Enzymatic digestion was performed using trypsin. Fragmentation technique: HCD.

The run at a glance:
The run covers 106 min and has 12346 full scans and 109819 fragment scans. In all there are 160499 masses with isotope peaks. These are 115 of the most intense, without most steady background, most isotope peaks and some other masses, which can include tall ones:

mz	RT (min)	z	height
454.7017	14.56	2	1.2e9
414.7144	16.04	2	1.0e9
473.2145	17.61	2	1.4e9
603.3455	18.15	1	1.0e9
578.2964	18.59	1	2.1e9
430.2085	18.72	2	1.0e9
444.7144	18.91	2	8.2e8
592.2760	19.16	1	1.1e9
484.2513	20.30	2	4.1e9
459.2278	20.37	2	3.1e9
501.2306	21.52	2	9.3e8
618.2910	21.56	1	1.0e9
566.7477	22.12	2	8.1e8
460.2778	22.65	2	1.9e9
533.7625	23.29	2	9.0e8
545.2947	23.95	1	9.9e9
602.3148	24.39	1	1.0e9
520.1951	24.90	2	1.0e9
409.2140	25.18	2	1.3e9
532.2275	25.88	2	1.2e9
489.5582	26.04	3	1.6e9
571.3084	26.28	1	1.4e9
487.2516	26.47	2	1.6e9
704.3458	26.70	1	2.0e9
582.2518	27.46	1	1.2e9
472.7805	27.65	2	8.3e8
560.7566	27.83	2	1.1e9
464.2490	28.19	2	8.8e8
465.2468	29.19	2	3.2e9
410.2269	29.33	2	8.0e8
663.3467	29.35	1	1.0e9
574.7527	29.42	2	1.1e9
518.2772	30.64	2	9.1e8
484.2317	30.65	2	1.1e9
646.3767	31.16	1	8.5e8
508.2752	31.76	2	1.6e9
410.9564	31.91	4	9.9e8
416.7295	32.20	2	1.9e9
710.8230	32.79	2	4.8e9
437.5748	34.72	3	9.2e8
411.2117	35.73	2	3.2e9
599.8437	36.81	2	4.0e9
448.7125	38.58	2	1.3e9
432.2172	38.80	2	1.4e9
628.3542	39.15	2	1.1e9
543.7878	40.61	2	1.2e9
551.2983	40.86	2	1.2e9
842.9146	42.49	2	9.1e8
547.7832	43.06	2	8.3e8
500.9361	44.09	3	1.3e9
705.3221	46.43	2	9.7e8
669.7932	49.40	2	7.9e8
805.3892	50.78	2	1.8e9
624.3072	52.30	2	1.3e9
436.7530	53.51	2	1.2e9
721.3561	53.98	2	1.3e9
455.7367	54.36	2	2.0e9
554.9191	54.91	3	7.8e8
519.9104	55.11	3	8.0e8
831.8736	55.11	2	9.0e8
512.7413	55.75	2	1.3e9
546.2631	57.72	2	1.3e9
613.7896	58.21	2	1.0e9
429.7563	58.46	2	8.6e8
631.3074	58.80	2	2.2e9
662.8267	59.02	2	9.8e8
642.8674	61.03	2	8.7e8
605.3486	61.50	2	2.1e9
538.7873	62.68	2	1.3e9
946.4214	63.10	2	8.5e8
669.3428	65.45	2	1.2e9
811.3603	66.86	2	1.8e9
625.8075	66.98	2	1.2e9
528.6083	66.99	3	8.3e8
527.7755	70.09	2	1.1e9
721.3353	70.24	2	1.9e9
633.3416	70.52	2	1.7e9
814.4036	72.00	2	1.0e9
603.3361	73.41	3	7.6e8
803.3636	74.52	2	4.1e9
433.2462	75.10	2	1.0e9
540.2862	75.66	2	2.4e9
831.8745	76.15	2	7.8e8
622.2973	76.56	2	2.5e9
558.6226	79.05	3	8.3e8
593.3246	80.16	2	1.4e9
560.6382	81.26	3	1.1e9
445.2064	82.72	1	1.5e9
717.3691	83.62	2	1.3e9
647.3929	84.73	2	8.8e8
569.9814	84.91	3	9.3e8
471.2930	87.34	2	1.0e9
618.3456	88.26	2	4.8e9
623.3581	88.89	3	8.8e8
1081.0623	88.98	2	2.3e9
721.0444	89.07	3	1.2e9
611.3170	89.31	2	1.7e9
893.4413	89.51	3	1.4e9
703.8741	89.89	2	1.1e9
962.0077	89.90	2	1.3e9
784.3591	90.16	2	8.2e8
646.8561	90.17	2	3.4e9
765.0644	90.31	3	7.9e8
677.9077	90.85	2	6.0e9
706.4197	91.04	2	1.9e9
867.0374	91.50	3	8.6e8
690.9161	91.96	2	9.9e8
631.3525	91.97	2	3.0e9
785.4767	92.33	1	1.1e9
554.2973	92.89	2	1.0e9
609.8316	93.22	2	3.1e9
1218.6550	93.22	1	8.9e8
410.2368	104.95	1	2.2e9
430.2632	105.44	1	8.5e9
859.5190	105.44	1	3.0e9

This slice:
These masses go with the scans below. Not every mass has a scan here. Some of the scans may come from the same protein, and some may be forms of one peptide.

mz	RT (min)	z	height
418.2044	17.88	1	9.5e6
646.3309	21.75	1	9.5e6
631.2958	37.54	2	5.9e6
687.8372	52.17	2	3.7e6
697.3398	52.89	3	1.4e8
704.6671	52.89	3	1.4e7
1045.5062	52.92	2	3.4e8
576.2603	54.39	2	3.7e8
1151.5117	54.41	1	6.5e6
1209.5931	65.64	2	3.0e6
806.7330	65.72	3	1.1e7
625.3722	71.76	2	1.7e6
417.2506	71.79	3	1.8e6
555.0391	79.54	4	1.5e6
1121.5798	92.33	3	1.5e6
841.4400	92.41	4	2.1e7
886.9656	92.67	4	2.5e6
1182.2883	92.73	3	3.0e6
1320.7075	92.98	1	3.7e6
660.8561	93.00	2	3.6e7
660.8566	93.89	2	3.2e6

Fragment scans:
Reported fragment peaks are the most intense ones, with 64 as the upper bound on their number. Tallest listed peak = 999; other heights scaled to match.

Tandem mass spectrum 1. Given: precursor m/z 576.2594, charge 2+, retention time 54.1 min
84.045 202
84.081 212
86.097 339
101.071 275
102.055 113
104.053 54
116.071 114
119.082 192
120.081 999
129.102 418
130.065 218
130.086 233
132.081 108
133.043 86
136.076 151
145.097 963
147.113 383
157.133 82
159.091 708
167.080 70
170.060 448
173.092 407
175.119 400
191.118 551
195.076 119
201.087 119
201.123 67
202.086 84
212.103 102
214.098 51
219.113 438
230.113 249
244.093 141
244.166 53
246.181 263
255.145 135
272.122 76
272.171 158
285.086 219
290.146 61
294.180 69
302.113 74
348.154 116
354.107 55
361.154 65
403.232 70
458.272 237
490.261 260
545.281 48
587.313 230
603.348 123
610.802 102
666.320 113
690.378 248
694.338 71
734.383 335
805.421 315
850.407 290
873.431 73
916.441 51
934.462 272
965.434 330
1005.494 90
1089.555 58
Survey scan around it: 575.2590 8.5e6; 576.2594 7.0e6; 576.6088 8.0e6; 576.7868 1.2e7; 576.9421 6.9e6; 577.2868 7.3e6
Assigned peaks: 175.119 -> y1, 290.146 -> y2, 403.232 -> y3, 490.261 -> y4, 603.348 -> y5, 690.378 -> y6, 850.407 -> y7, 965.434 -> y8, 302.113 -> b2, 361.154 -> internal C(+57.02)SL, 86.097 -> L/I immonium, 133.043 -> C(cam) immonium, 159.091 -> W immonium
Candidate: WDC(+57.02)SLSIDR, 99%
From: Transcobalamin 1 (TCN1, A0A0B4UD87, Leucoraja erinaceus)

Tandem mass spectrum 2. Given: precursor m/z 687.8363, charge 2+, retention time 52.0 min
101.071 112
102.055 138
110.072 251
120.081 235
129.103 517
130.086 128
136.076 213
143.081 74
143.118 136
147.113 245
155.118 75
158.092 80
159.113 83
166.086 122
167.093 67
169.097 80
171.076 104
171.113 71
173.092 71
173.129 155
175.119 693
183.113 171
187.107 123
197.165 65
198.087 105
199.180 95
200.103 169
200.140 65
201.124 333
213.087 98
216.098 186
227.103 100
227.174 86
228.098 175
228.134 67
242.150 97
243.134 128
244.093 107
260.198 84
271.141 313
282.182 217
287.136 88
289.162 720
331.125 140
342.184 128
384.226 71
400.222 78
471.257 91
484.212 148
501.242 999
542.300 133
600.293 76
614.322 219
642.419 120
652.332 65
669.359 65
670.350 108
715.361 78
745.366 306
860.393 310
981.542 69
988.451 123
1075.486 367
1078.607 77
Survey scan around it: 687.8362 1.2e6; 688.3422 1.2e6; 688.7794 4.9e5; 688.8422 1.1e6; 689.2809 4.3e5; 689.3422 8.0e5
Assigned peaks: 175.119 -> y1, 289.162 -> y2, 501.242 -> y4, 614.322 -> y5, 745.366 -> y6, 860.393 -> y7, 988.451 -> y8, 1075.486 -> y9, 201.124 -> b2, 158.092 -> y1-NH3, 484.212 -> y4-NH3, 183.113 -> b2-H2O, 282.182 -> b3-H2O, 173.129 -> a2, 159.113 -> internal SV-CO, 169.097 -> internal SV-H2O, 187.107 -> internal SV, 198.087 -> internal SQ-H2O, 213.087 -> internal PD, 216.098 -> internal SQ, 244.093 -> internal QD, 331.125 -> internal SQD, 342.184 -> internal MIP, 101.071 -> Q immonium
Candidate: LSVSQDMIPDNR, 99%
From: Transcobalamin 1 (TCN1, A0A0B4UD87, Leucoraja erinaceus)

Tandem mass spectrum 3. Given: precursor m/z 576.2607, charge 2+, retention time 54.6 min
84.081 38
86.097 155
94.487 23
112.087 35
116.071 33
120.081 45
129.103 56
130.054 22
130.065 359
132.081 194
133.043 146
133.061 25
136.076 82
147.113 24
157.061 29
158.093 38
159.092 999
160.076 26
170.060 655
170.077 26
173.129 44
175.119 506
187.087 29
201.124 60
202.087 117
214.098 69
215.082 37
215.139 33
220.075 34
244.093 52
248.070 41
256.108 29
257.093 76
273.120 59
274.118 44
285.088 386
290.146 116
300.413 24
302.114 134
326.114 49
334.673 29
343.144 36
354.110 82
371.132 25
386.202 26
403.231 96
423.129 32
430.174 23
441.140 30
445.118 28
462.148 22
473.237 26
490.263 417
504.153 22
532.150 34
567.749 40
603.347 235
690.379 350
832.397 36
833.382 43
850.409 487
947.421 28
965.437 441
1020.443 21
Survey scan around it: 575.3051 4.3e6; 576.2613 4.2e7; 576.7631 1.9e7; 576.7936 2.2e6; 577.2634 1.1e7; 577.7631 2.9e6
The same precursor as scan 1. Shared peaks include that scan's y1, y2, y3, y4, y5, y6, y7 and y8.
Assigned peaks: 175.119 -> y1, 290.146 -> y2, 403.231 -> y3, 490.263 -> y4, 603.347 -> y5, 690.379 -> y6, 850.409 -> y7, 965.437 -> y8, 302.114 -> b2, 462.148 -> b3, 158.093 -> y1-NH3, 273.120 -> y2-NH3, 386.202 -> y3-NH3, 473.237 -> y4-NH3, 832.397 -> y7-H2O, 833.382 -> y7-NH3, 947.421 -> y8-H2O, 274.118 -> a2, 567.749 -> p-NH3²⁺, 173.129 -> internal SL-CO, 201.124 -> internal SL, 220.075 -> internal C(+57.02)S-CO, 248.070 -> internal C(+57.02)S, 86.097 -> L/I immonium, 112.087 -> R-NH3 immonium, 133.043 -> C(cam) immonium, 159.092 -> W immonium
Candidate: WDC(+57.02)SLSIDR, 99%
From: Transcobalamin 1 (TCN1, A0A0B4UD87, Leucoraja erinaceus)

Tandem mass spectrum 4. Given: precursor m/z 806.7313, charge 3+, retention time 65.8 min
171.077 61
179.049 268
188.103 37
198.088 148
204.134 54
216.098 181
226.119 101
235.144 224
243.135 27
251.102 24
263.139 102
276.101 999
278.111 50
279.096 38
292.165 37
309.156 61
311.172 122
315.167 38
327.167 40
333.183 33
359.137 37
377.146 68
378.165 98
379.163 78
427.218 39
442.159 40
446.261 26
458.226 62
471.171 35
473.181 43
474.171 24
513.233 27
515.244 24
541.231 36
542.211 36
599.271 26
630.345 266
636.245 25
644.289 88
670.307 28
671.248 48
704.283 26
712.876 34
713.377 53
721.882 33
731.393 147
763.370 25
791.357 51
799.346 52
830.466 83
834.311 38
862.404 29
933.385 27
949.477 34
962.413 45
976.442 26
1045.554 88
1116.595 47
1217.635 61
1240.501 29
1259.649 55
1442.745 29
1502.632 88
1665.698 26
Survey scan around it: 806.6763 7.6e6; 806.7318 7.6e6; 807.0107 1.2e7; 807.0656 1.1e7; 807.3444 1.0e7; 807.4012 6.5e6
Assigned peaks: 204.134 -> y2, 446.261 -> y4, 630.345 -> y6, 731.393 -> y7, 830.466 -> y8, 1045.554 -> y10, 1116.595 -> y11, 1217.635 -> y12, 1442.745 -> y14, 721.882 -> y14²⁺, 791.357 -> b7, 862.404 -> b8, 976.442 -> b9, 315.167 -> y3-H2O, 713.377 -> y7-H2O, 712.876 -> y14-H2O²⁺, 763.370 -> a7, 309.156 -> internal PQT-H2O, 327.167 -> internal PQT, 427.218 -> internal PSLE
Candidate: ASRE(+14.02)GEFANPQTASQVTPSLEGK, 30%; or ASREGE(+14.02)FANPQTASQVTPSLEGK, 30%; or ASR(+14.02)EGEFANPQTASQVTPSLEGK, 25%
From: Transcobalamin 1 (TCN1, A0A0B4UD87, Leucoraja erinaceus)

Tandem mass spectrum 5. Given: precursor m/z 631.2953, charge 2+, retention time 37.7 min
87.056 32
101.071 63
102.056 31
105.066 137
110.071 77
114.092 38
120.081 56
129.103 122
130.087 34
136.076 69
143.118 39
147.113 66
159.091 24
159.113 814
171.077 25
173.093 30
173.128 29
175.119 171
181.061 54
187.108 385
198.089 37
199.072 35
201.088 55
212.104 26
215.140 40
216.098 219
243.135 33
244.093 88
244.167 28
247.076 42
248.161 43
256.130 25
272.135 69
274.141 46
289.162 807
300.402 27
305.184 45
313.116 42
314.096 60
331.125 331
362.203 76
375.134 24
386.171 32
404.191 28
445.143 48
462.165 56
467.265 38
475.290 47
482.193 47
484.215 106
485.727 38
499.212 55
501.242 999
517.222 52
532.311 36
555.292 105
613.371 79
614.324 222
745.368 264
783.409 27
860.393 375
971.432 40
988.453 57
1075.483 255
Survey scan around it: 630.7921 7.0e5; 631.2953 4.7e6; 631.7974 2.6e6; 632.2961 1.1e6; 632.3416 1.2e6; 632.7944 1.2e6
Relative to scan 2, the neutral mass is about 113.08 Da lighter. Recurring here: that scan's y1, y2, y4, y5, y6, y7, y8 and y9.
Assigned peaks: 175.119 -> y1, 289.162 -> y2, 404.191 -> y3, 501.242 -> y4, 614.324 -> y5, 745.368 -> y6, 860.393 -> y7, 988.453 -> y8, 1075.483 -> y9, 187.108 -> b2, 274.141 -> b3, 517.222 -> b5, 272.135 -> y2-NH3, 484.215 -> y4-NH3, 971.432 -> y8-NH3, 485.727 -> y8-H2O²⁺, 256.130 -> b3-H2O, 499.212 -> b5-H2O, 159.113 -> a2, 198.089 -> internal SQ-H2O, 216.098 -> internal SQ, 244.093 -> internal QD, 247.076 -> internal DM, 313.116 -> internal SQD-H2O, 331.125 -> internal SQD, 375.134 -> internal QDM, 462.165 -> internal SQDM, 87.056 -> N immonium, 101.071 -> Q immonium
Candidate: SVSQDMIPDNR, 99%
From: Transcobalamin 1 (TCN1, A0A0B4UD87, Leucoraja erinaceus)

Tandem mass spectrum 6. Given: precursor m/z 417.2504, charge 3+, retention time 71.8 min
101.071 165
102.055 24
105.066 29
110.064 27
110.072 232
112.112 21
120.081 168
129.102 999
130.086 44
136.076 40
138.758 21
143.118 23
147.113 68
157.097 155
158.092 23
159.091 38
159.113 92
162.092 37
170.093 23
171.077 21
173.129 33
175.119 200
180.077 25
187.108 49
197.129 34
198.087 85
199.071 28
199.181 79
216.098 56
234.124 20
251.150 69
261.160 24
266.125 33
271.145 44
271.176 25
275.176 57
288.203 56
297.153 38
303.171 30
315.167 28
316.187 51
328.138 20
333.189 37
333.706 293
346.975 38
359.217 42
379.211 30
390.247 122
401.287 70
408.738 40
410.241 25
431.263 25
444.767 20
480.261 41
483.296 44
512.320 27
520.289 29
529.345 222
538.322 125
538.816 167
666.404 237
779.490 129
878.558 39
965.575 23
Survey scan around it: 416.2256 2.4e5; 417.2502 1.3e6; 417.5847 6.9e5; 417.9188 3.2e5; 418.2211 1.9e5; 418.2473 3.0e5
Assigned peaks: 175.119 -> y1, 288.203 -> y2, 401.287 -> y3, 529.345 -> y4, 666.404 -> y5, 333.706 -> y5²⁺, 779.490 -> y6, 390.247 -> y6²⁺, 878.558 -> y7, 483.296 -> y8²⁺, 157.097 -> b2, 538.322 -> b10²⁺, 158.092 -> y1-NH3, 271.176 -> y2-NH3, 512.320 -> y4-NH3, 538.816 -> y9-NH3²⁺, 129.102 -> a2, 159.113 -> internal SV-CO, 187.108 -> internal SV, 198.087 -> internal QS-H2O, 216.098 -> internal QS, 251.150 -> internal LH, 266.125 -> internal HQ, 297.153 -> internal VQS-H2O, 315.167 -> internal VQS, 379.211 -> internal LHQ, 101.071 -> Q immonium, 110.072 -> H immonium
Candidate: GVQSVLHQILR, 99%
From: Transcobalamin 1 (TCN1, A0A0B4UD87, Leucoraja erinaceus)

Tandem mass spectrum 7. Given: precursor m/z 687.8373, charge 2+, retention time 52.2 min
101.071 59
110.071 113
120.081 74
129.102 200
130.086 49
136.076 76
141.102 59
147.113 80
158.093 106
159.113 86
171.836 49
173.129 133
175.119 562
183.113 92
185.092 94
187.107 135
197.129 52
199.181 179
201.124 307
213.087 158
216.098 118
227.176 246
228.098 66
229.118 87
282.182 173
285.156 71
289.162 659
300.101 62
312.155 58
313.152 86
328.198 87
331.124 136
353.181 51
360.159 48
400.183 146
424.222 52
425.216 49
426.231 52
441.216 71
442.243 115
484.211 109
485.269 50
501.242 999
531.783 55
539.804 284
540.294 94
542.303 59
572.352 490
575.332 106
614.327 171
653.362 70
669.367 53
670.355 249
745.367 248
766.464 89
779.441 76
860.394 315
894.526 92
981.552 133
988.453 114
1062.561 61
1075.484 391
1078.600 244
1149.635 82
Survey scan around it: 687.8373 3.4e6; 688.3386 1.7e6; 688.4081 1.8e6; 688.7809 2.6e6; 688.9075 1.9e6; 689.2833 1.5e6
The same precursor as scan 2 and at about the same time. Shared peaks include that scan's y1, y2, y4, y5, y6, y7, y8 and y9.
Assigned peaks: 175.119 -> y1, 289.162 -> y2, 501.242 -> y4, 614.327 -> y5, 745.367 -> y6, 860.394 -> y7, 988.453 -> y8, 1075.484 -> y9, 201.124 -> b2, 158.093 -> y1-NH3, 484.211 -> y4-NH3, 183.113 -> b2-H2O, 282.182 -> b3-H2O, 173.129 -> a2, 159.113 -> internal SV-CO, 185.092 -> internal PD-CO, 187.107 -> internal SV, 213.087 -> internal PD, 216.098 -> internal SQ, 331.124 -> internal SQD, 360.159 -> internal DMI, 101.071 -> Q immonium
Candidate: LSVSQDMIPDNR, 99%
From: Transcobalamin 1 (TCN1, A0A0B4UD87, Leucoraja erinaceus)

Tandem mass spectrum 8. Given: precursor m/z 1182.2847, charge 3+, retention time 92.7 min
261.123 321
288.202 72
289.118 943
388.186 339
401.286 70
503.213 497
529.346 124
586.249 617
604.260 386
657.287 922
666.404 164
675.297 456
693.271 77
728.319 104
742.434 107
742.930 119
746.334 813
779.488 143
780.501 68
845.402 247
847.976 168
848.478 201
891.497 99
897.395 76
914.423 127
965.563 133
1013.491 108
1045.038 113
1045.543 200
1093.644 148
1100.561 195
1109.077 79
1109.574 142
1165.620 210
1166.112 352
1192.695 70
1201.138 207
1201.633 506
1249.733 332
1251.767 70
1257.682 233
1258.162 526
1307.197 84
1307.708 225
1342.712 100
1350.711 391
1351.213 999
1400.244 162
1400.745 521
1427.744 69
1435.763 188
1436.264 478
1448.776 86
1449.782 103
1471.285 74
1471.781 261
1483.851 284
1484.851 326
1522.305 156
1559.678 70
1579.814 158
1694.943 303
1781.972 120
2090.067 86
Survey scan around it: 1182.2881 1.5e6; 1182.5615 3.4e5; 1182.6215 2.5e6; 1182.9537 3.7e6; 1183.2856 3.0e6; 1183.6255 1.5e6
Compared with scan 6, this peptide measures about 2295.10 Da heavier. The peaks in common include scan 6's y2, y3, y4, y5 and y6.
Assigned peaks: 288.202 -> y2, 401.286 -> y3, 529.346 -> y4, 666.404 -> y5, 779.488 -> y6, 1093.644 -> y9, 1249.733 -> y11, 1483.851 -> y13, 742.434 -> y13²⁺, 1694.943 -> y15, 847.976 -> y15²⁺, 1781.972 -> y16, 891.497 -> y16²⁺, 1045.038 -> y18²⁺, 1109.077 -> y19²⁺, 1165.620 -> y20²⁺, 1201.138 -> y21²⁺, 1257.682 -> y22²⁺, 1307.197 -> y23²⁺, 1350.711 -> y24²⁺, 1400.244 -> y25²⁺, 1435.763 -> y26²⁺, 1471.285 -> y27²⁺, 289.118 -> b2, 388.186 -> b3, 503.213 -> b4, 604.260 -> b5, 675.297 -> b6, 746.334 -> b7, 845.402 -> b8, 1100.561 -> y19-NH3²⁺, 586.249 -> b5-H2O, 657.287 -> b6-H2O, 728.319 -> b7-H2O, 914.423 -> b9-H2O, 1013.491 -> b10-H2O, 261.123 -> a2, 742.930 -> y13²⁺ iso1, 848.478 -> y15²⁺ iso1, 1045.543 -> y18²⁺ iso1, 1109.574 -> y19²⁺ iso1, 1166.112 -> y20²⁺ iso1, 1201.633 -> y21²⁺ iso1, 1307.708 -> y23²⁺ iso1, 1351.213 -> y24²⁺ iso1, 1400.745 -> y25²⁺ iso1, 1436.264 -> y26²⁺ iso1, 1484.851 -> y13 iso1
Candidate: (+26.02)-FDVDTAAVSVLALQC(+57.02)FSPNPHGVQSVLHQILR, 90%
From: Transcobalamin 1 (TCN1, A0A0B4UD87, Leucoraja erinaceus)

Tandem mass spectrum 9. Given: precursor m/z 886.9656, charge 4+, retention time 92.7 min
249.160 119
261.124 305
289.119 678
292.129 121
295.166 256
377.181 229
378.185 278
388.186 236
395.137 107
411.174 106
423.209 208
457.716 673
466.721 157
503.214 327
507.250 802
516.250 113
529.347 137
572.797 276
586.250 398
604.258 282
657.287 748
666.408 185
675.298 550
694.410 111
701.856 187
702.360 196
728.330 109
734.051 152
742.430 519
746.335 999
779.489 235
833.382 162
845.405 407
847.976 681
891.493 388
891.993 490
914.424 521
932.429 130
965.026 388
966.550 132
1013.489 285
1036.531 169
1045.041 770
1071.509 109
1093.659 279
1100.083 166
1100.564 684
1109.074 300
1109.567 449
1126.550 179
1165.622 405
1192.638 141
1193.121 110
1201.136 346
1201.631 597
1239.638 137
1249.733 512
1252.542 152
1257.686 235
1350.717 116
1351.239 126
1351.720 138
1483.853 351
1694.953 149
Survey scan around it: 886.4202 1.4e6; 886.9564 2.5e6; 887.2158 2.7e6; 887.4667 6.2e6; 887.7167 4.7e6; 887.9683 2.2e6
The same neutral mass as scan 8, at another charge and at about the same time. Shared peaks include that scan's y15²⁺, y16²⁺, y18²⁺, y19²⁺, y20²⁺, y21²⁺, y22²⁺ and y24²⁺.
Assigned peaks: 529.347 -> y4, 666.408 -> y5, 779.489 -> y6, 1093.659 -> y9, 1249.733 -> y11, 1483.853 -> y13, 742.430 -> y13²⁺, 1694.953 -> y15, 847.976 -> y15²⁺, 891.493 -> y16²⁺, 965.026 -> y17²⁺, 1045.041 -> y18²⁺, 1109.074 -> y19²⁺, 1165.622 -> y20²⁺, 1201.136 -> y21²⁺, 1257.686 -> y22²⁺, 1350.717 -> y24²⁺, 289.119 -> b2, 388.186 -> b3, 503.214 -> b4, 604.258 -> b5, 675.298 -> b6, 746.335 -> b7, 845.405 -> b8, 932.429 -> b9, 1036.531 -> y18-NH3²⁺, 1100.564 -> y19-NH3²⁺, 586.250 -> b5-H2O, 657.287 -> b6-H2O, 728.330 -> b7-H2O, 914.424 -> b9-H2O, 1013.489 -> b10-H2O, 261.124 -> a2, 395.137 -> internal C(+57.02)FS, 891.993 -> y16²⁺ iso1, 1109.567 -> y19²⁺ iso1, 1201.631 -> y21²⁺ iso1
Candidate: (+26.02)-FDVDTAAVSVLALQC(+57.02)FSPNPHGVQSVLHQILR, 85%; or another sequence or form, 15%
From: Transcobalamin 1 (TCN1, A0A0B4UD87, Leucoraja erinaceus)

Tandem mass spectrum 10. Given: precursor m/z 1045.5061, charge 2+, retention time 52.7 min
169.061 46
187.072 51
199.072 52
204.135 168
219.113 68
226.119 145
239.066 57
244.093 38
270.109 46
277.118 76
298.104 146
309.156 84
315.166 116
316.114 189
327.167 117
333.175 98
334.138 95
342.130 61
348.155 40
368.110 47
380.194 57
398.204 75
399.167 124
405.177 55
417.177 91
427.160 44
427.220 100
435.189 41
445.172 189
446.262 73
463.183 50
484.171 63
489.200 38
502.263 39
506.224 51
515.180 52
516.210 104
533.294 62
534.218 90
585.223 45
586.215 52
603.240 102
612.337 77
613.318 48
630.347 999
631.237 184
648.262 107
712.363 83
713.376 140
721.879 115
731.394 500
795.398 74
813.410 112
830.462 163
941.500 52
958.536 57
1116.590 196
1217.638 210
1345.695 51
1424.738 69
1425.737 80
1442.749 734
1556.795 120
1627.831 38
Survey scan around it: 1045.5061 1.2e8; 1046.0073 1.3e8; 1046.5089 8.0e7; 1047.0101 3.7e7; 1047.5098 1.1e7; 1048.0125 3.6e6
Assigned peaks: 204.135 -> y2, 333.175 -> y3, 446.262 -> y4, 533.294 -> y5, 630.347 -> y6, 731.394 -> y7, 830.462 -> y8, 1116.590 -> y11, 1217.638 -> y12, 1345.695 -> y13, 1442.749 -> y14, 721.879 -> y14²⁺, 1556.795 -> y15, 1627.831 -> y16, 187.072 -> b2, 316.114 -> b3, 463.183 -> b4, 534.218 -> b5, 648.262 -> b6, 315.166 -> y3-H2O, 612.337 -> y6-H2O, 613.318 -> y6-NH3, 713.376 -> y7-H2O, 941.500 -> y9-NH3, 1424.738 -> y14-H2O, 169.061 -> b2-H2O, 298.104 -> b3-H2O, 445.172 -> b4-H2O, 516.210 -> b5-H2O, 631.237 -> b6-NH3, 435.189 -> a4, 506.224 -> a5, 219.113 -> internal FA, 226.119 -> internal PQ, 277.118 -> internal EF, 309.156 -> internal PQT-H2O, 327.167 -> internal PQT, 334.138 -> internal GEF, 348.155 -> internal EFA, 398.204 -> internal PQTA, 405.177 -> internal GEFA, 427.220 -> internal PSLE, 1425.737 -> y14-H2O iso1
Candidate: EGEFANPQTASQVTPSLEGK, 99%
From: Transcobalamin 1 (TCN1, A0A0B4UD87, Leucoraja erinaceus)

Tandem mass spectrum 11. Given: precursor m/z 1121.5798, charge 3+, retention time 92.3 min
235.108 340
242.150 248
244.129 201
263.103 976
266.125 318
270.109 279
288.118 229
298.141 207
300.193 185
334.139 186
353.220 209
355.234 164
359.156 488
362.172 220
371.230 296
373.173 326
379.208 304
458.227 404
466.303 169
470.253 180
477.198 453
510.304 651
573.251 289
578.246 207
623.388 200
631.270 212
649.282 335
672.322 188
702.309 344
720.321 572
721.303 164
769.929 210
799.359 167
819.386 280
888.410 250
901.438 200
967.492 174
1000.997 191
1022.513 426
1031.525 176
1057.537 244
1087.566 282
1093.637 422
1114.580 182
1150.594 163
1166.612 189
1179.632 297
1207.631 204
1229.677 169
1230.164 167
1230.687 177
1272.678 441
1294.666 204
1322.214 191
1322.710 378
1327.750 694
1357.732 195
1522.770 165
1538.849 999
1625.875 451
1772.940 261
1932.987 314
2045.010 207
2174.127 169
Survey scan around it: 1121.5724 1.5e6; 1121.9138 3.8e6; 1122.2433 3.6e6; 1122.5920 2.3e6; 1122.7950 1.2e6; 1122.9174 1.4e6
Assigned peaks: 510.304 -> y4, 623.388 -> y5, 1093.637 -> y10, 1230.687 -> y11, 1327.750 -> y12, 1538.849 -> y14, 769.929 -> y14²⁺, 1625.875 -> y15, 1772.940 -> y16, 1932.987 -> y17, 2174.127 -> y19, 1087.566 -> y19²⁺, 1179.632 -> y21²⁺, 1272.678 -> y23²⁺, 1322.214 -> y24²⁺, 1357.732 -> y25²⁺, 263.103 -> b2, 362.172 -> b3, 477.198 -> b4, 578.246 -> b5, 649.282 -> b6, 720.321 -> b7, 819.386 -> b8, 355.234 -> y3-H2O, 353.220 -> y6-NH3²⁺, 1022.513 -> y18-NH3²⁺, 1114.580 -> y20-NH3²⁺, 631.270 -> b6-H2O, 702.309 -> b7-H2O, 888.410 -> b9-H2O, 235.108 -> a2, 242.150 -> internal LQ, 244.129 -> internal TAA, 266.125 -> internal HQ, 270.109 -> internal DTA-H2O, 288.118 -> internal DTA, 300.193 -> internal SVL, 359.156 -> internal DTAA, 371.230 -> internal SVLA, 379.208 -> internal LHQ, 1322.710 -> y24²⁺ iso1
Candidate: FDVDTAAVSVLALQC(+57.02)FSPNPHGVQSVLHQIL, 99%
From: Transcobalamin 1 (TCN1, A0A0B4UD87, Leucoraja erinaceus)

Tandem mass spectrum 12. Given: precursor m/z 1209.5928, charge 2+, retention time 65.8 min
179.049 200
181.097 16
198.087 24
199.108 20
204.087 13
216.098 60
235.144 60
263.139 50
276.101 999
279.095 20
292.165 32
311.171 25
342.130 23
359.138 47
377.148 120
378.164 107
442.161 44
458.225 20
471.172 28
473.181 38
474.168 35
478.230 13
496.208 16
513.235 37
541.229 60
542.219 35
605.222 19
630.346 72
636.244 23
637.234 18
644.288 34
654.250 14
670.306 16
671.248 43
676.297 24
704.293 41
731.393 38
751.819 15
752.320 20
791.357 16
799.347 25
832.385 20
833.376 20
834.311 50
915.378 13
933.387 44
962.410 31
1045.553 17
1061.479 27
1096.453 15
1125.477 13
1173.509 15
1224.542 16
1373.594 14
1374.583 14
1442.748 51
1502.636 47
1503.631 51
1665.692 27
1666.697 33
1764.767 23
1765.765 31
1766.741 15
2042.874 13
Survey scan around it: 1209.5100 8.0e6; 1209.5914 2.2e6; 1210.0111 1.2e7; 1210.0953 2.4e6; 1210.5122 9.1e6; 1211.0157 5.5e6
Assigned peaks: 630.346 -> y6, 731.393 -> y7, 1045.553 -> y10, 1442.748 -> y14
Candidate: ASRE(+14.02)GEFANPQTASQVTPSLEGK, 15%; or ASREGE(+14.02)FANPQTASQVTPSLEGK, 15%; or ASR(+14.02)EGEFANPQTASQVTPSLEGK, 10%; or another sequence or form, 60%
From: Transcobalamin 1 (TCN1, A0A0B4UD87, Leucoraja erinaceus), if the peptide is right

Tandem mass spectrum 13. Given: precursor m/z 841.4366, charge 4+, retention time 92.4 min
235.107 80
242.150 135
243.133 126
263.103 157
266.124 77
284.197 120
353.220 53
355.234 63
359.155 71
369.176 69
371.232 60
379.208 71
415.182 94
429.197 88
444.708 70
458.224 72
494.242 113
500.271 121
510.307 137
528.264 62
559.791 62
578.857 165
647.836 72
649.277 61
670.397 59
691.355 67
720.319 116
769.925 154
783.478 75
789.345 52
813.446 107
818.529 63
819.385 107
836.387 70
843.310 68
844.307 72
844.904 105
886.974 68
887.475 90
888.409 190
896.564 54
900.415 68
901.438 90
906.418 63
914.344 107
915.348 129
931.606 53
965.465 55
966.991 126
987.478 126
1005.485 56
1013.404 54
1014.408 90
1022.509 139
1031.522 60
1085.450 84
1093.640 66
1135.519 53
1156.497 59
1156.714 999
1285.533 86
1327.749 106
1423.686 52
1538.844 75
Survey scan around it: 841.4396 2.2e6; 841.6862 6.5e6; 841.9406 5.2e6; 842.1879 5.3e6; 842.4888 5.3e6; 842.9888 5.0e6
The same neutral mass as scan 11, in a different charge state and at about the same time. Recurring here: that scan's b6, b7, b8, y4, y10, y12, y14 and y14²⁺.
Assigned peaks: 510.307 -> y4, 1093.640 -> y10, 1327.749 -> y12, 1538.844 -> y14, 769.925 -> y14²⁺, 813.446 -> y15²⁺, 886.974 -> y16²⁺, 966.991 -> y17²⁺, 263.103 -> b2, 649.277 -> b6, 720.319 -> b7, 819.385 -> b8, 906.418 -> b9, 1005.485 -> b10, 355.234 -> y3-H2O, 353.220 -> y6-NH3²⁺, 1022.509 -> y18-NH3²⁺, 888.409 -> b9-H2O, 987.478 -> b10-H2O, 235.107 -> a2, 242.150 -> internal AAV, 284.197 -> internal VLA, 359.155 -> internal DTAA, 379.208 -> internal LHQ, 887.475 -> y16²⁺ iso1
Candidate: FDVDTAAVSVLALQC(+57.02)FSPNPHGVQSVLHQIL, 90%
From: Transcobalamin 1 (TCN1, A0A0B4UD87, Leucoraja erinaceus)

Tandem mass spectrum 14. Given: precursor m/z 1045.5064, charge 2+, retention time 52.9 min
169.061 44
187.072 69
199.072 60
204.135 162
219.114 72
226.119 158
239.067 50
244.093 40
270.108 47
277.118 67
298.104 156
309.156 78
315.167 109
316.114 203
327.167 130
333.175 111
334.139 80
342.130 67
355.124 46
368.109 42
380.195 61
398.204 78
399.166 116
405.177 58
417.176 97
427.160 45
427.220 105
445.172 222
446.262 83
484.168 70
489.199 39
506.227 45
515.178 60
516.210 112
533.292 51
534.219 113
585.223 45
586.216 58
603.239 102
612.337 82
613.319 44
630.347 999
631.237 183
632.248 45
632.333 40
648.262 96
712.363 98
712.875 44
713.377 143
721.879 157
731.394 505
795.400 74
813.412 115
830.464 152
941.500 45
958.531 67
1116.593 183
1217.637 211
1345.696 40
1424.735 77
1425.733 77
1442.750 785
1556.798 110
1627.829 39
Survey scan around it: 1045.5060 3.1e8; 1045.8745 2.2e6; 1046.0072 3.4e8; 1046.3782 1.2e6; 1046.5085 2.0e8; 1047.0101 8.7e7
The same precursor as scan 10 and at about the same time. The peaks in common include scan 10's y8, y11, y12, y13, y14, y14²⁺, y15 and y16.
Assigned peaks: 204.135 -> y2, 333.175 -> y3, 446.262 -> y4, 533.292 -> y5, 630.347 -> y6, 731.394 -> y7, 830.464 -> y8, 1116.593 -> y11, 1217.637 -> y12, 1345.696 -> y13, 1442.750 -> y14, 721.879 -> y14²⁺, 1556.798 -> y15, 1627.829 -> y16, 187.072 -> b2, 316.114 -> b3, 534.219 -> b5, 648.262 -> b6, 315.167 -> y3-H2O, 612.337 -> y6-H2O, 613.319 -> y6-NH3, 941.500 -> y9-NH3, 1424.735 -> y14-H2O, 1425.733 -> y14-NH3, 712.875 -> y14-H2O²⁺, 169.061 -> b2-H2O, 298.104 -> b3-H2O, 445.172 -> b4-H2O, 516.210 -> b5-H2O, 631.237 -> b6-NH3, 506.227 -> a5, 219.114 -> internal FA, 226.119 -> internal PQ, 277.118 -> internal EF, 309.156 -> internal PQT-H2O, 327.167 -> internal PQT, 334.139 -> internal GEF, 398.204 -> internal PQTA, 405.177 -> internal GEFA, 427.220 -> internal PSLE
Candidate: EGEFANPQTASQVTPSLEGK, 99%
From: Transcobalamin 1 (TCN1, A0A0B4UD87, Leucoraja erinaceus)

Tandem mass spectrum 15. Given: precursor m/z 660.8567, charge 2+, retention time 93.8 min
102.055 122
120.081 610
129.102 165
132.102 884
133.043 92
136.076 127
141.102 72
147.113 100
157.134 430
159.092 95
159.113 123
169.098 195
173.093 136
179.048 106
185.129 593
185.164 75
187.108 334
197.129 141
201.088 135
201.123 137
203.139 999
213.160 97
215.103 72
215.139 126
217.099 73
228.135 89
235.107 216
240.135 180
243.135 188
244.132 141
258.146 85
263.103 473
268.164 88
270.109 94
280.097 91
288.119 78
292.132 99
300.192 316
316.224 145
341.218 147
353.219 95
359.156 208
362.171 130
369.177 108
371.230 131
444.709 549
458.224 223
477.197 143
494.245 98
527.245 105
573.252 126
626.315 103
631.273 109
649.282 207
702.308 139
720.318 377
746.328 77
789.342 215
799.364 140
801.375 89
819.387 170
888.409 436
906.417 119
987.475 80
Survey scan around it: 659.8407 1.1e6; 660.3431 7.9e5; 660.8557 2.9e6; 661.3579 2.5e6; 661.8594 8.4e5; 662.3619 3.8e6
Relative to scan 13, the neutral mass is about 2042.02 Da lighter. The peaks in common include that scan's b2, b6, b7, b8 and b9.
Assigned peaks: 132.102 -> y1, 203.139 -> y2, 316.224 -> y3, 263.103 -> b2, 362.171 -> b3, 477.197 -> b4, 649.282 -> b6, 720.318 -> b7, 819.387 -> b8, 906.417 -> b9, 185.129 -> y2-H2O, 631.273 -> b6-H2O, 702.308 -> b7-H2O, 801.375 -> b8-H2O, 888.409 -> b9-H2O, 987.475 -> b10-H2O, 235.107 -> a2, 159.113 -> internal VS-CO, 169.098 -> internal VS-H2O, 173.093 -> internal TA, 185.164 -> internal VL-CO, 187.108 -> internal VS, 213.160 -> internal VL, 215.103 -> internal DV, 240.135 -> internal AVS-H2O, 258.146 -> internal AVS, 270.109 -> internal DTA-H2O, 288.119 -> internal DTA, 300.192 -> internal SVL, 359.156 -> internal DTAA, 371.230 -> internal SVLA, 120.081 -> F immonium
Candidate: FDVDTAAVSVLAL, 99%
From: Transcobalamin 1 (TCN1, A0A0B4UD87, Leucoraja erinaceus)

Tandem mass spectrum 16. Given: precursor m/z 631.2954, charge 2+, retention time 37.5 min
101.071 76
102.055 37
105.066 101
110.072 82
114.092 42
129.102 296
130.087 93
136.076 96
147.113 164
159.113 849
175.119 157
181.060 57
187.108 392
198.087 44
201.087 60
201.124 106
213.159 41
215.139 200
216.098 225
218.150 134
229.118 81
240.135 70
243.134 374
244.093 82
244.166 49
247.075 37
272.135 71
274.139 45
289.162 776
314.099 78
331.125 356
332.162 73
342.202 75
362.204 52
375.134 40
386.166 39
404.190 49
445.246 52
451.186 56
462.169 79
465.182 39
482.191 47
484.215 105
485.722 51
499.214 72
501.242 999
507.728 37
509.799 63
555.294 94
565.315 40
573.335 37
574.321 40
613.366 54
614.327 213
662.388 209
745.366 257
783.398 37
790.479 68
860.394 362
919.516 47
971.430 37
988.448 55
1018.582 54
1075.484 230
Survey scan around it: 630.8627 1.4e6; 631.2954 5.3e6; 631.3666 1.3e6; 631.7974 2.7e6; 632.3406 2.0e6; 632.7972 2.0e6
Same precursor as scan 5 and at about the same time. Recurring here: scan 5's y2, y3, y4, y5, y6, y7, y8 and y9.
Assigned peaks: 175.119 -> y1, 289.162 -> y2, 404.190 -> y3, 501.242 -> y4, 614.327 -> y5, 745.366 -> y6, 860.394 -> y7, 988.448 -> y8, 1075.484 -> y9, 187.108 -> b2, 274.139 -> b3, 272.135 -> y2-NH3, 484.215 -> y4-NH3, 971.430 -> y8-NH3, 485.722 -> y8-H2O²⁺, 499.214 -> b5-H2O, 159.113 -> a2, 198.087 -> internal SQ-H2O, 216.098 -> internal SQ, 244.093 -> internal QD, 247.075 -> internal DM, 331.125 -> internal SQD, 375.134 -> internal QDM, 462.169 -> internal SQDM, 101.071 -> Q immonium
Candidate: SVSQDMIPDNR, 99%
From: Transcobalamin 1 (TCN1, A0A0B4UD87, Leucoraja erinaceus)

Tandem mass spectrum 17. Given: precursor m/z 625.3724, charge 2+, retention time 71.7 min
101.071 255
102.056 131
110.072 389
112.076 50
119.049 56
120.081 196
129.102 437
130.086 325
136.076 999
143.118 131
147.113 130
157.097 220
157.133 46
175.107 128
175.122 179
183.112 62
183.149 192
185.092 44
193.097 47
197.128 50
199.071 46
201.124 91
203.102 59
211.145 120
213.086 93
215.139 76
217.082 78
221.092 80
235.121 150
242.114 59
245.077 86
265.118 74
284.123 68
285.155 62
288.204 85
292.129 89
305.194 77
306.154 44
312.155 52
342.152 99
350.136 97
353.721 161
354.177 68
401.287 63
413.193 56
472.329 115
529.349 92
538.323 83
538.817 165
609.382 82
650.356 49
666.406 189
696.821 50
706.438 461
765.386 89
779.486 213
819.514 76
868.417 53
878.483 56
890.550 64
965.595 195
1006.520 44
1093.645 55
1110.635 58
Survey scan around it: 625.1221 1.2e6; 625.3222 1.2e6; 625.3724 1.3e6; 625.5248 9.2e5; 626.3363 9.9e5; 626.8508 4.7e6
Same neutral mass as scan 6, in a different charge state and at about the same time. The peaks in common include that scan's b2, b10²⁺, y1, y2, y3, y4, y5 and y6.
Assigned peaks: 175.122 -> y1, 288.204 -> y2, 401.287 -> y3, 529.349 -> y4, 666.406 -> y5, 779.486 -> y6, 965.595 -> y8, 1093.645 -> y9, 157.097 -> b2, 285.155 -> b3, 538.323 -> b10²⁺, 538.817 -> y9-NH3²⁺, 354.177 -> b4-H2O, 129.102 -> a2, 101.071 -> Q immonium, 110.072 -> H immonium
Candidate: GVQSVLHQILR, 99%
From: Transcobalamin 1 (TCN1, A0A0B4UD87, Leucoraja erinaceus)

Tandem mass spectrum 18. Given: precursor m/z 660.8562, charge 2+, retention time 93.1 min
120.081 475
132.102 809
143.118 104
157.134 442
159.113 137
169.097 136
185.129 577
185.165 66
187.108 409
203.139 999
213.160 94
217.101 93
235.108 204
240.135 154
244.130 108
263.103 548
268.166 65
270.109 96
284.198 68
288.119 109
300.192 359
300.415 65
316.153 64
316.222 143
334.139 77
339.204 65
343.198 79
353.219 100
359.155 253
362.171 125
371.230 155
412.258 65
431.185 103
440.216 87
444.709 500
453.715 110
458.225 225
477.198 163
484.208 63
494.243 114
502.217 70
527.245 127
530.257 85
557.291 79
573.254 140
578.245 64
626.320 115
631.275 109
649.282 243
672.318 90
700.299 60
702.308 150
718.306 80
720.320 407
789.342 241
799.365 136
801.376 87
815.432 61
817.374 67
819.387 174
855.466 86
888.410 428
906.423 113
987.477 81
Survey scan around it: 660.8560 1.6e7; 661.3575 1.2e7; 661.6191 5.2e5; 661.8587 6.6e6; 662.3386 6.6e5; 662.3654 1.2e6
Same precursor as scan 15. Shared peaks include that scan's b4, b6, b7, b8, b9, y1, y2 and y3.
Assigned peaks: 132.102 -> y1, 203.139 -> y2, 316.222 -> y3, 263.103 -> b2, 362.171 -> b3, 477.198 -> b4, 578.245 -> b5, 649.282 -> b6, 720.320 -> b7, 819.387 -> b8, 906.423 -> b9, 185.129 -> y2-H2O, 631.275 -> b6-H2O, 702.308 -> b7-H2O, 801.376 -> b8-H2O, 888.410 -> b9-H2O, 987.477 -> b10-H2O, 235.108 -> a2, 159.113 -> internal VS-CO, 169.097 -> internal VS-H2O, 185.165 -> internal VL-CO, 187.108 -> internal VS, 213.160 -> internal VL, 244.130 -> internal TAA, 270.109 -> internal DTA-H2O, 284.198 -> internal VLA, 288.119 -> internal DTA, 300.192 -> internal SVL, 316.153 -> internal VDT, 343.198 -> internal TAAV, 359.155 -> internal DTAA, 371.230 -> internal SVLA, 120.081 -> F immonium
Candidate: FDVDTAAVSVLAL, 99%
From: Transcobalamin 1 (TCN1, A0A0B4UD87, Leucoraja erinaceus)

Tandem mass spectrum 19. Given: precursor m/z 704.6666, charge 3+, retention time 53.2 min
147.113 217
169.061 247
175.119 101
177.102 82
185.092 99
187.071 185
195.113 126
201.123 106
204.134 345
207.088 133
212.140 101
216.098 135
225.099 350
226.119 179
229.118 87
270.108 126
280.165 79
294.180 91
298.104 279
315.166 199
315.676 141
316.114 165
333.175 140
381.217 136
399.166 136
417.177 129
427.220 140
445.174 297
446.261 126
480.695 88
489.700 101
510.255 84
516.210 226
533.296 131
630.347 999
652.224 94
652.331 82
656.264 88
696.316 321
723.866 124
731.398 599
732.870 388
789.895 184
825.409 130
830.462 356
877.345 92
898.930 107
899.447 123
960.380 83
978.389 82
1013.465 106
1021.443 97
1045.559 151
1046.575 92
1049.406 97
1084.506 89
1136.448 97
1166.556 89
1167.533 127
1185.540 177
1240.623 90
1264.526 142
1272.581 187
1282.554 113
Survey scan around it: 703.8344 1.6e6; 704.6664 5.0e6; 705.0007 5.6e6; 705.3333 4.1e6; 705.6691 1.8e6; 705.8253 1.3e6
Assigned peaks: -
Candidate: unassigned

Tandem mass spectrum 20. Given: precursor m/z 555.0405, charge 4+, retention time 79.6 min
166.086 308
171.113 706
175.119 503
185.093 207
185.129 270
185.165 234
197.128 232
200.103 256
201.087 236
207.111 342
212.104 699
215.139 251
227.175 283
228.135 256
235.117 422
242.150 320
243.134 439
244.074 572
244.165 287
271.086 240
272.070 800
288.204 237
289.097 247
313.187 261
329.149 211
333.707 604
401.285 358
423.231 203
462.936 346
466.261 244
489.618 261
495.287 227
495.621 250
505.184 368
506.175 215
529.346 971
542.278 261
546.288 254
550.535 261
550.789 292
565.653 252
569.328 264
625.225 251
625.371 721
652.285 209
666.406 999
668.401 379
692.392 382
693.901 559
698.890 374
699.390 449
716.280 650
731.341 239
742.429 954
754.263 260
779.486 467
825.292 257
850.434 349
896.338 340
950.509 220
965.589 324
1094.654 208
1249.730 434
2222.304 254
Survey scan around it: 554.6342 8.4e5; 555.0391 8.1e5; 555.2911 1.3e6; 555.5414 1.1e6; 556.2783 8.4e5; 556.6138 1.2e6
Against scan 17, this peptide measures about 967.40 Da heavier. Recurring here: scan 17's y1, y2, y3, y4, y5, y6 and y8.
Assigned peaks: 175.119 -> y1, 288.204 -> y2, 401.285 -> y3, 529.346 -> y4, 666.406 -> y5, 333.707 -> y5²⁺, 779.486 -> y6, 965.589 -> y8, 1249.730 -> y11, 625.371 -> y11²⁺, 693.901 -> y12²⁺, 462.936 -> y12³⁺, 742.429 -> y13²⁺, 495.287 -> y13³⁺, 565.653 -> y15³⁺, 289.097 -> b2, 271.086 -> b2-H2O, 272.070 -> b2-NH3, 505.184 -> b4-H2O, 506.175 -> b4-NH3, 716.280 -> b6-H2O, 550.535 -> p-H2O⁴⁺, 185.093 -> internal SP, 212.104 -> internal PN, 227.175 -> internal IL, 228.135 -> internal VQ, 235.117 -> internal PH, 242.150 -> internal QI, 495.621 -> y13³⁺ iso1, 550.789 -> p-H2O⁴⁺ iso1
Candidate: QC(+57.02)FSPNPHGVQSVLHQILR, 99%
From: Transcobalamin 1 (TCN1, A0A0B4UD87, Leucoraja erinaceus)

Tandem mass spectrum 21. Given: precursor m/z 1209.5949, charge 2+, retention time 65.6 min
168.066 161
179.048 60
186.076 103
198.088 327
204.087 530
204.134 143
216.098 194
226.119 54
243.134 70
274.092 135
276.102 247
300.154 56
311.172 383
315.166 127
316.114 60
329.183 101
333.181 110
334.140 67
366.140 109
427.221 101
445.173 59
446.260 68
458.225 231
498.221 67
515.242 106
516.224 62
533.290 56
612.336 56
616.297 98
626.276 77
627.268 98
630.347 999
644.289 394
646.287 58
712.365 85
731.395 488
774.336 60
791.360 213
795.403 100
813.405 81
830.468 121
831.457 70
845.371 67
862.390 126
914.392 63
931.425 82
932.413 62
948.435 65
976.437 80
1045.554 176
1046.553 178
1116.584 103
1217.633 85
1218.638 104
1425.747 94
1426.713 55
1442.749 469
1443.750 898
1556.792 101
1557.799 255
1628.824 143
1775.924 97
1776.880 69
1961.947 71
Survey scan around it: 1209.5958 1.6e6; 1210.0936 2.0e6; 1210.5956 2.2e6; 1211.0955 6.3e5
Assigned peaks: 204.134 -> y2, 333.181 -> y3, 446.260 -> y4, 533.290 -> y5, 630.347 -> y6, 731.395 -> y7, 830.468 -> y8, 1045.554 -> y10, 1116.584 -> y11, 1217.633 -> y12, 1442.749 -> y14, 1556.792 -> y15, 644.289 -> b6, 791.360 -> b7, 862.390 -> b8, 976.437 -> b9, 315.166 -> y3-H2O, 612.336 -> y6-H2O, 1425.747 -> y14-NH3, 498.221 -> b5-NH3, 627.268 -> b6-NH3, 774.336 -> b7-NH3, 845.371 -> b8-NH3, 198.088 -> internal SQ-H2O, 216.098 -> internal SQ, 226.119 -> internal PQ, 243.134 -> internal LE, 300.154 -> internal LEG, 311.172 -> internal QVT-H2O, 329.183 -> internal QVT, 334.140 -> internal GEF, 427.221 -> internal PSLE, 1046.553 -> y10 iso1, 1218.638 -> y12 iso1
Candidate: ASRE(+14.02)GEFANPQTASQVTPSLEGK, 35%; or ASREGE(+14.02)FANPQTASQVTPSLEGK, 30%; or ASR(+14.02)EGEFANPQTASQVTPSLEGK, 25%
From: Transcobalamin 1 (TCN1, A0A0B4UD87, Leucoraja erinaceus)

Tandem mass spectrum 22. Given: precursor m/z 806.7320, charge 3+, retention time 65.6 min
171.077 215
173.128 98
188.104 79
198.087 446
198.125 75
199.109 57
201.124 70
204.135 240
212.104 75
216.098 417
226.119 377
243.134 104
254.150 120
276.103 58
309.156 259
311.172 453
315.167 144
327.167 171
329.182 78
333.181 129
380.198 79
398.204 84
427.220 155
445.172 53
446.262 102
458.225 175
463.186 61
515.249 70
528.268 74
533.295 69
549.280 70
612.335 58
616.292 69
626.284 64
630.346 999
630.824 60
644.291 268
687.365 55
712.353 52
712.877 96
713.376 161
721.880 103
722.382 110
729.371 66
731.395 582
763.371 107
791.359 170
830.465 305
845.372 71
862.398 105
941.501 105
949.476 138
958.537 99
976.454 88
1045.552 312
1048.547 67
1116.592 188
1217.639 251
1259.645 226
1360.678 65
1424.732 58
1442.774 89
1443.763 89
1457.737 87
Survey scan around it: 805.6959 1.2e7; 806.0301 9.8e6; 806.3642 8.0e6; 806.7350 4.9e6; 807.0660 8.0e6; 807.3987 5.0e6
Assigned peaks: 204.135 -> y2, 333.181 -> y3, 446.262 -> y4, 533.295 -> y5, 630.346 -> y6, 731.395 -> y7, 830.465 -> y8, 958.537 -> y9, 1045.552 -> y10, 1116.592 -> y11, 1217.639 -> y12, 721.880 -> y14²⁺, 644.291 -> b6, 791.359 -> b7, 862.398 -> b8, 976.454 -> b9, 315.167 -> y3-H2O, 612.335 -> y6-H2O, 713.376 -> y7-H2O, 941.501 -> y9-NH3, 1424.732 -> y14-H2O, 712.877 -> y14-H2O²⁺, 626.284 -> b6-H2O, 845.372 -> b8-NH3, 763.371 -> a7, 173.128 -> internal VT-CO, 188.104 -> internal SQ-CO, 198.087 -> internal SQ-H2O, 198.125 -> internal PQ-CO, 199.109 -> internal TP, 201.124 -> internal VT, 212.104 -> internal NP, 216.098 -> internal SQ, 226.119 -> internal PQ, 243.134 -> internal LE, 309.156 -> internal PQT-H2O, 311.172 -> internal QVT-H2O, 327.167 -> internal PQT, 329.182 -> internal QVT, 398.204 -> internal PQTA, 427.220 -> internal PSLE, 722.382 -> y14²⁺ iso1
Candidate: ASRE(+14.02)GEFANPQTASQVTPSLEGK, 40%; or ASR(+14.02)EGEFANPQTASQVTPSLEGK, 30%; or ASREGE(+14.02)FANPQTASQVTPSLEGK, 20%
From: Transcobalamin 1 (TCN1, A0A0B4UD87, Leucoraja erinaceus)

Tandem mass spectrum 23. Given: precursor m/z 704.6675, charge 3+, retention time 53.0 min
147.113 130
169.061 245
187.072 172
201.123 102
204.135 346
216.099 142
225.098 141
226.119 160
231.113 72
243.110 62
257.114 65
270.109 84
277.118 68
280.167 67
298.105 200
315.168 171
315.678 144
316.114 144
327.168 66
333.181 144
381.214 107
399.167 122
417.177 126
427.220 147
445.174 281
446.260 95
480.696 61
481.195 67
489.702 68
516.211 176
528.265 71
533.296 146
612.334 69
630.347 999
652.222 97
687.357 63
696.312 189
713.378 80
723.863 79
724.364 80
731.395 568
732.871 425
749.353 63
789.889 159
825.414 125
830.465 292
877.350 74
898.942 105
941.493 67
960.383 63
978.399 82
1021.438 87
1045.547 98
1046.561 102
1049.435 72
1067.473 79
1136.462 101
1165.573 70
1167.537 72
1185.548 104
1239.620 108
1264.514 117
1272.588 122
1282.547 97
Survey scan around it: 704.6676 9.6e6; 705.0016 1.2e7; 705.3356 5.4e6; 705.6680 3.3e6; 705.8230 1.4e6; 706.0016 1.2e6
Assigned peaks: -
Candidate: no peptide assigned

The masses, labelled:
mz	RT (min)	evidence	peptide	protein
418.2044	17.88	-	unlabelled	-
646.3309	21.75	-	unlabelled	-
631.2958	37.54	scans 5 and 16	SVSQDMIPDNR	TCN1
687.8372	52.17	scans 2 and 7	LSVSQDMIPDNR	TCN1
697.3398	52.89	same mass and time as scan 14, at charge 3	EGEFANPQTASQVTPSLEGK	TCN1
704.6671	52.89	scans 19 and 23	unlabelled	-
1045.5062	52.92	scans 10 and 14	EGEFANPQTASQVTPSLEGK	TCN1
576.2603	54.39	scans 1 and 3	WDC(+57.02)SLSIDR	TCN1
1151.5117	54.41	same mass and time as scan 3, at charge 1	WDC(+57.02)SLSIDR	TCN1
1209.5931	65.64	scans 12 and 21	ASRE(+14.02)GEFANPQTASQVTPSLEGK (site uncertain)	TCN1
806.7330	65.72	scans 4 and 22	ASRE(+14.02)GEFANPQTASQVTPSLEGK (site uncertain)	TCN1
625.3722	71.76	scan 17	GVQSVLHQILR	TCN1
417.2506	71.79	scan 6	GVQSVLHQILR	TCN1
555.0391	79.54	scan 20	QC(+57.02)FSPNPHGVQSVLHQILR	TCN1
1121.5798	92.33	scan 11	FDVDTAAVSVLALQC(+57.02)FSPNPHGVQSVLHQIL	TCN1
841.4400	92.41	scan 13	FDVDTAAVSVLALQC(+57.02)FSPNPHGVQSVLHQIL	TCN1
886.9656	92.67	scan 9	(+26.02)-FDVDTAAVSVLALQC(+57.02)FSPNPHGVQSVLHQILR	TCN1
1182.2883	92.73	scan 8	(+26.02)-FDVDTAAVSVLALQC(+57.02)FSPNPHGVQSVLHQILR	TCN1
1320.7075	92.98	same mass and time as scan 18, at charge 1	FDVDTAAVSVLAL	TCN1
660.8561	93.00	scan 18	FDVDTAAVSVLAL	TCN1
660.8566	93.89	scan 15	FDVDTAAVSVLAL	TCN1

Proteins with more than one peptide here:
- Scans 1, 2, 3, 4, 5, 6, 7, 8, 9, 10, 11, 13, 14, 15, 16, 17, 18, 20, 21 and 22: 10 peptides of Transcobalamin 1 (TCN1, A0A0B4UD87, Leucoraja erinaceus). These scans cover residues 181-212, 233-253 and 257-279 of its 417 residues. Scan 12 may belong here too.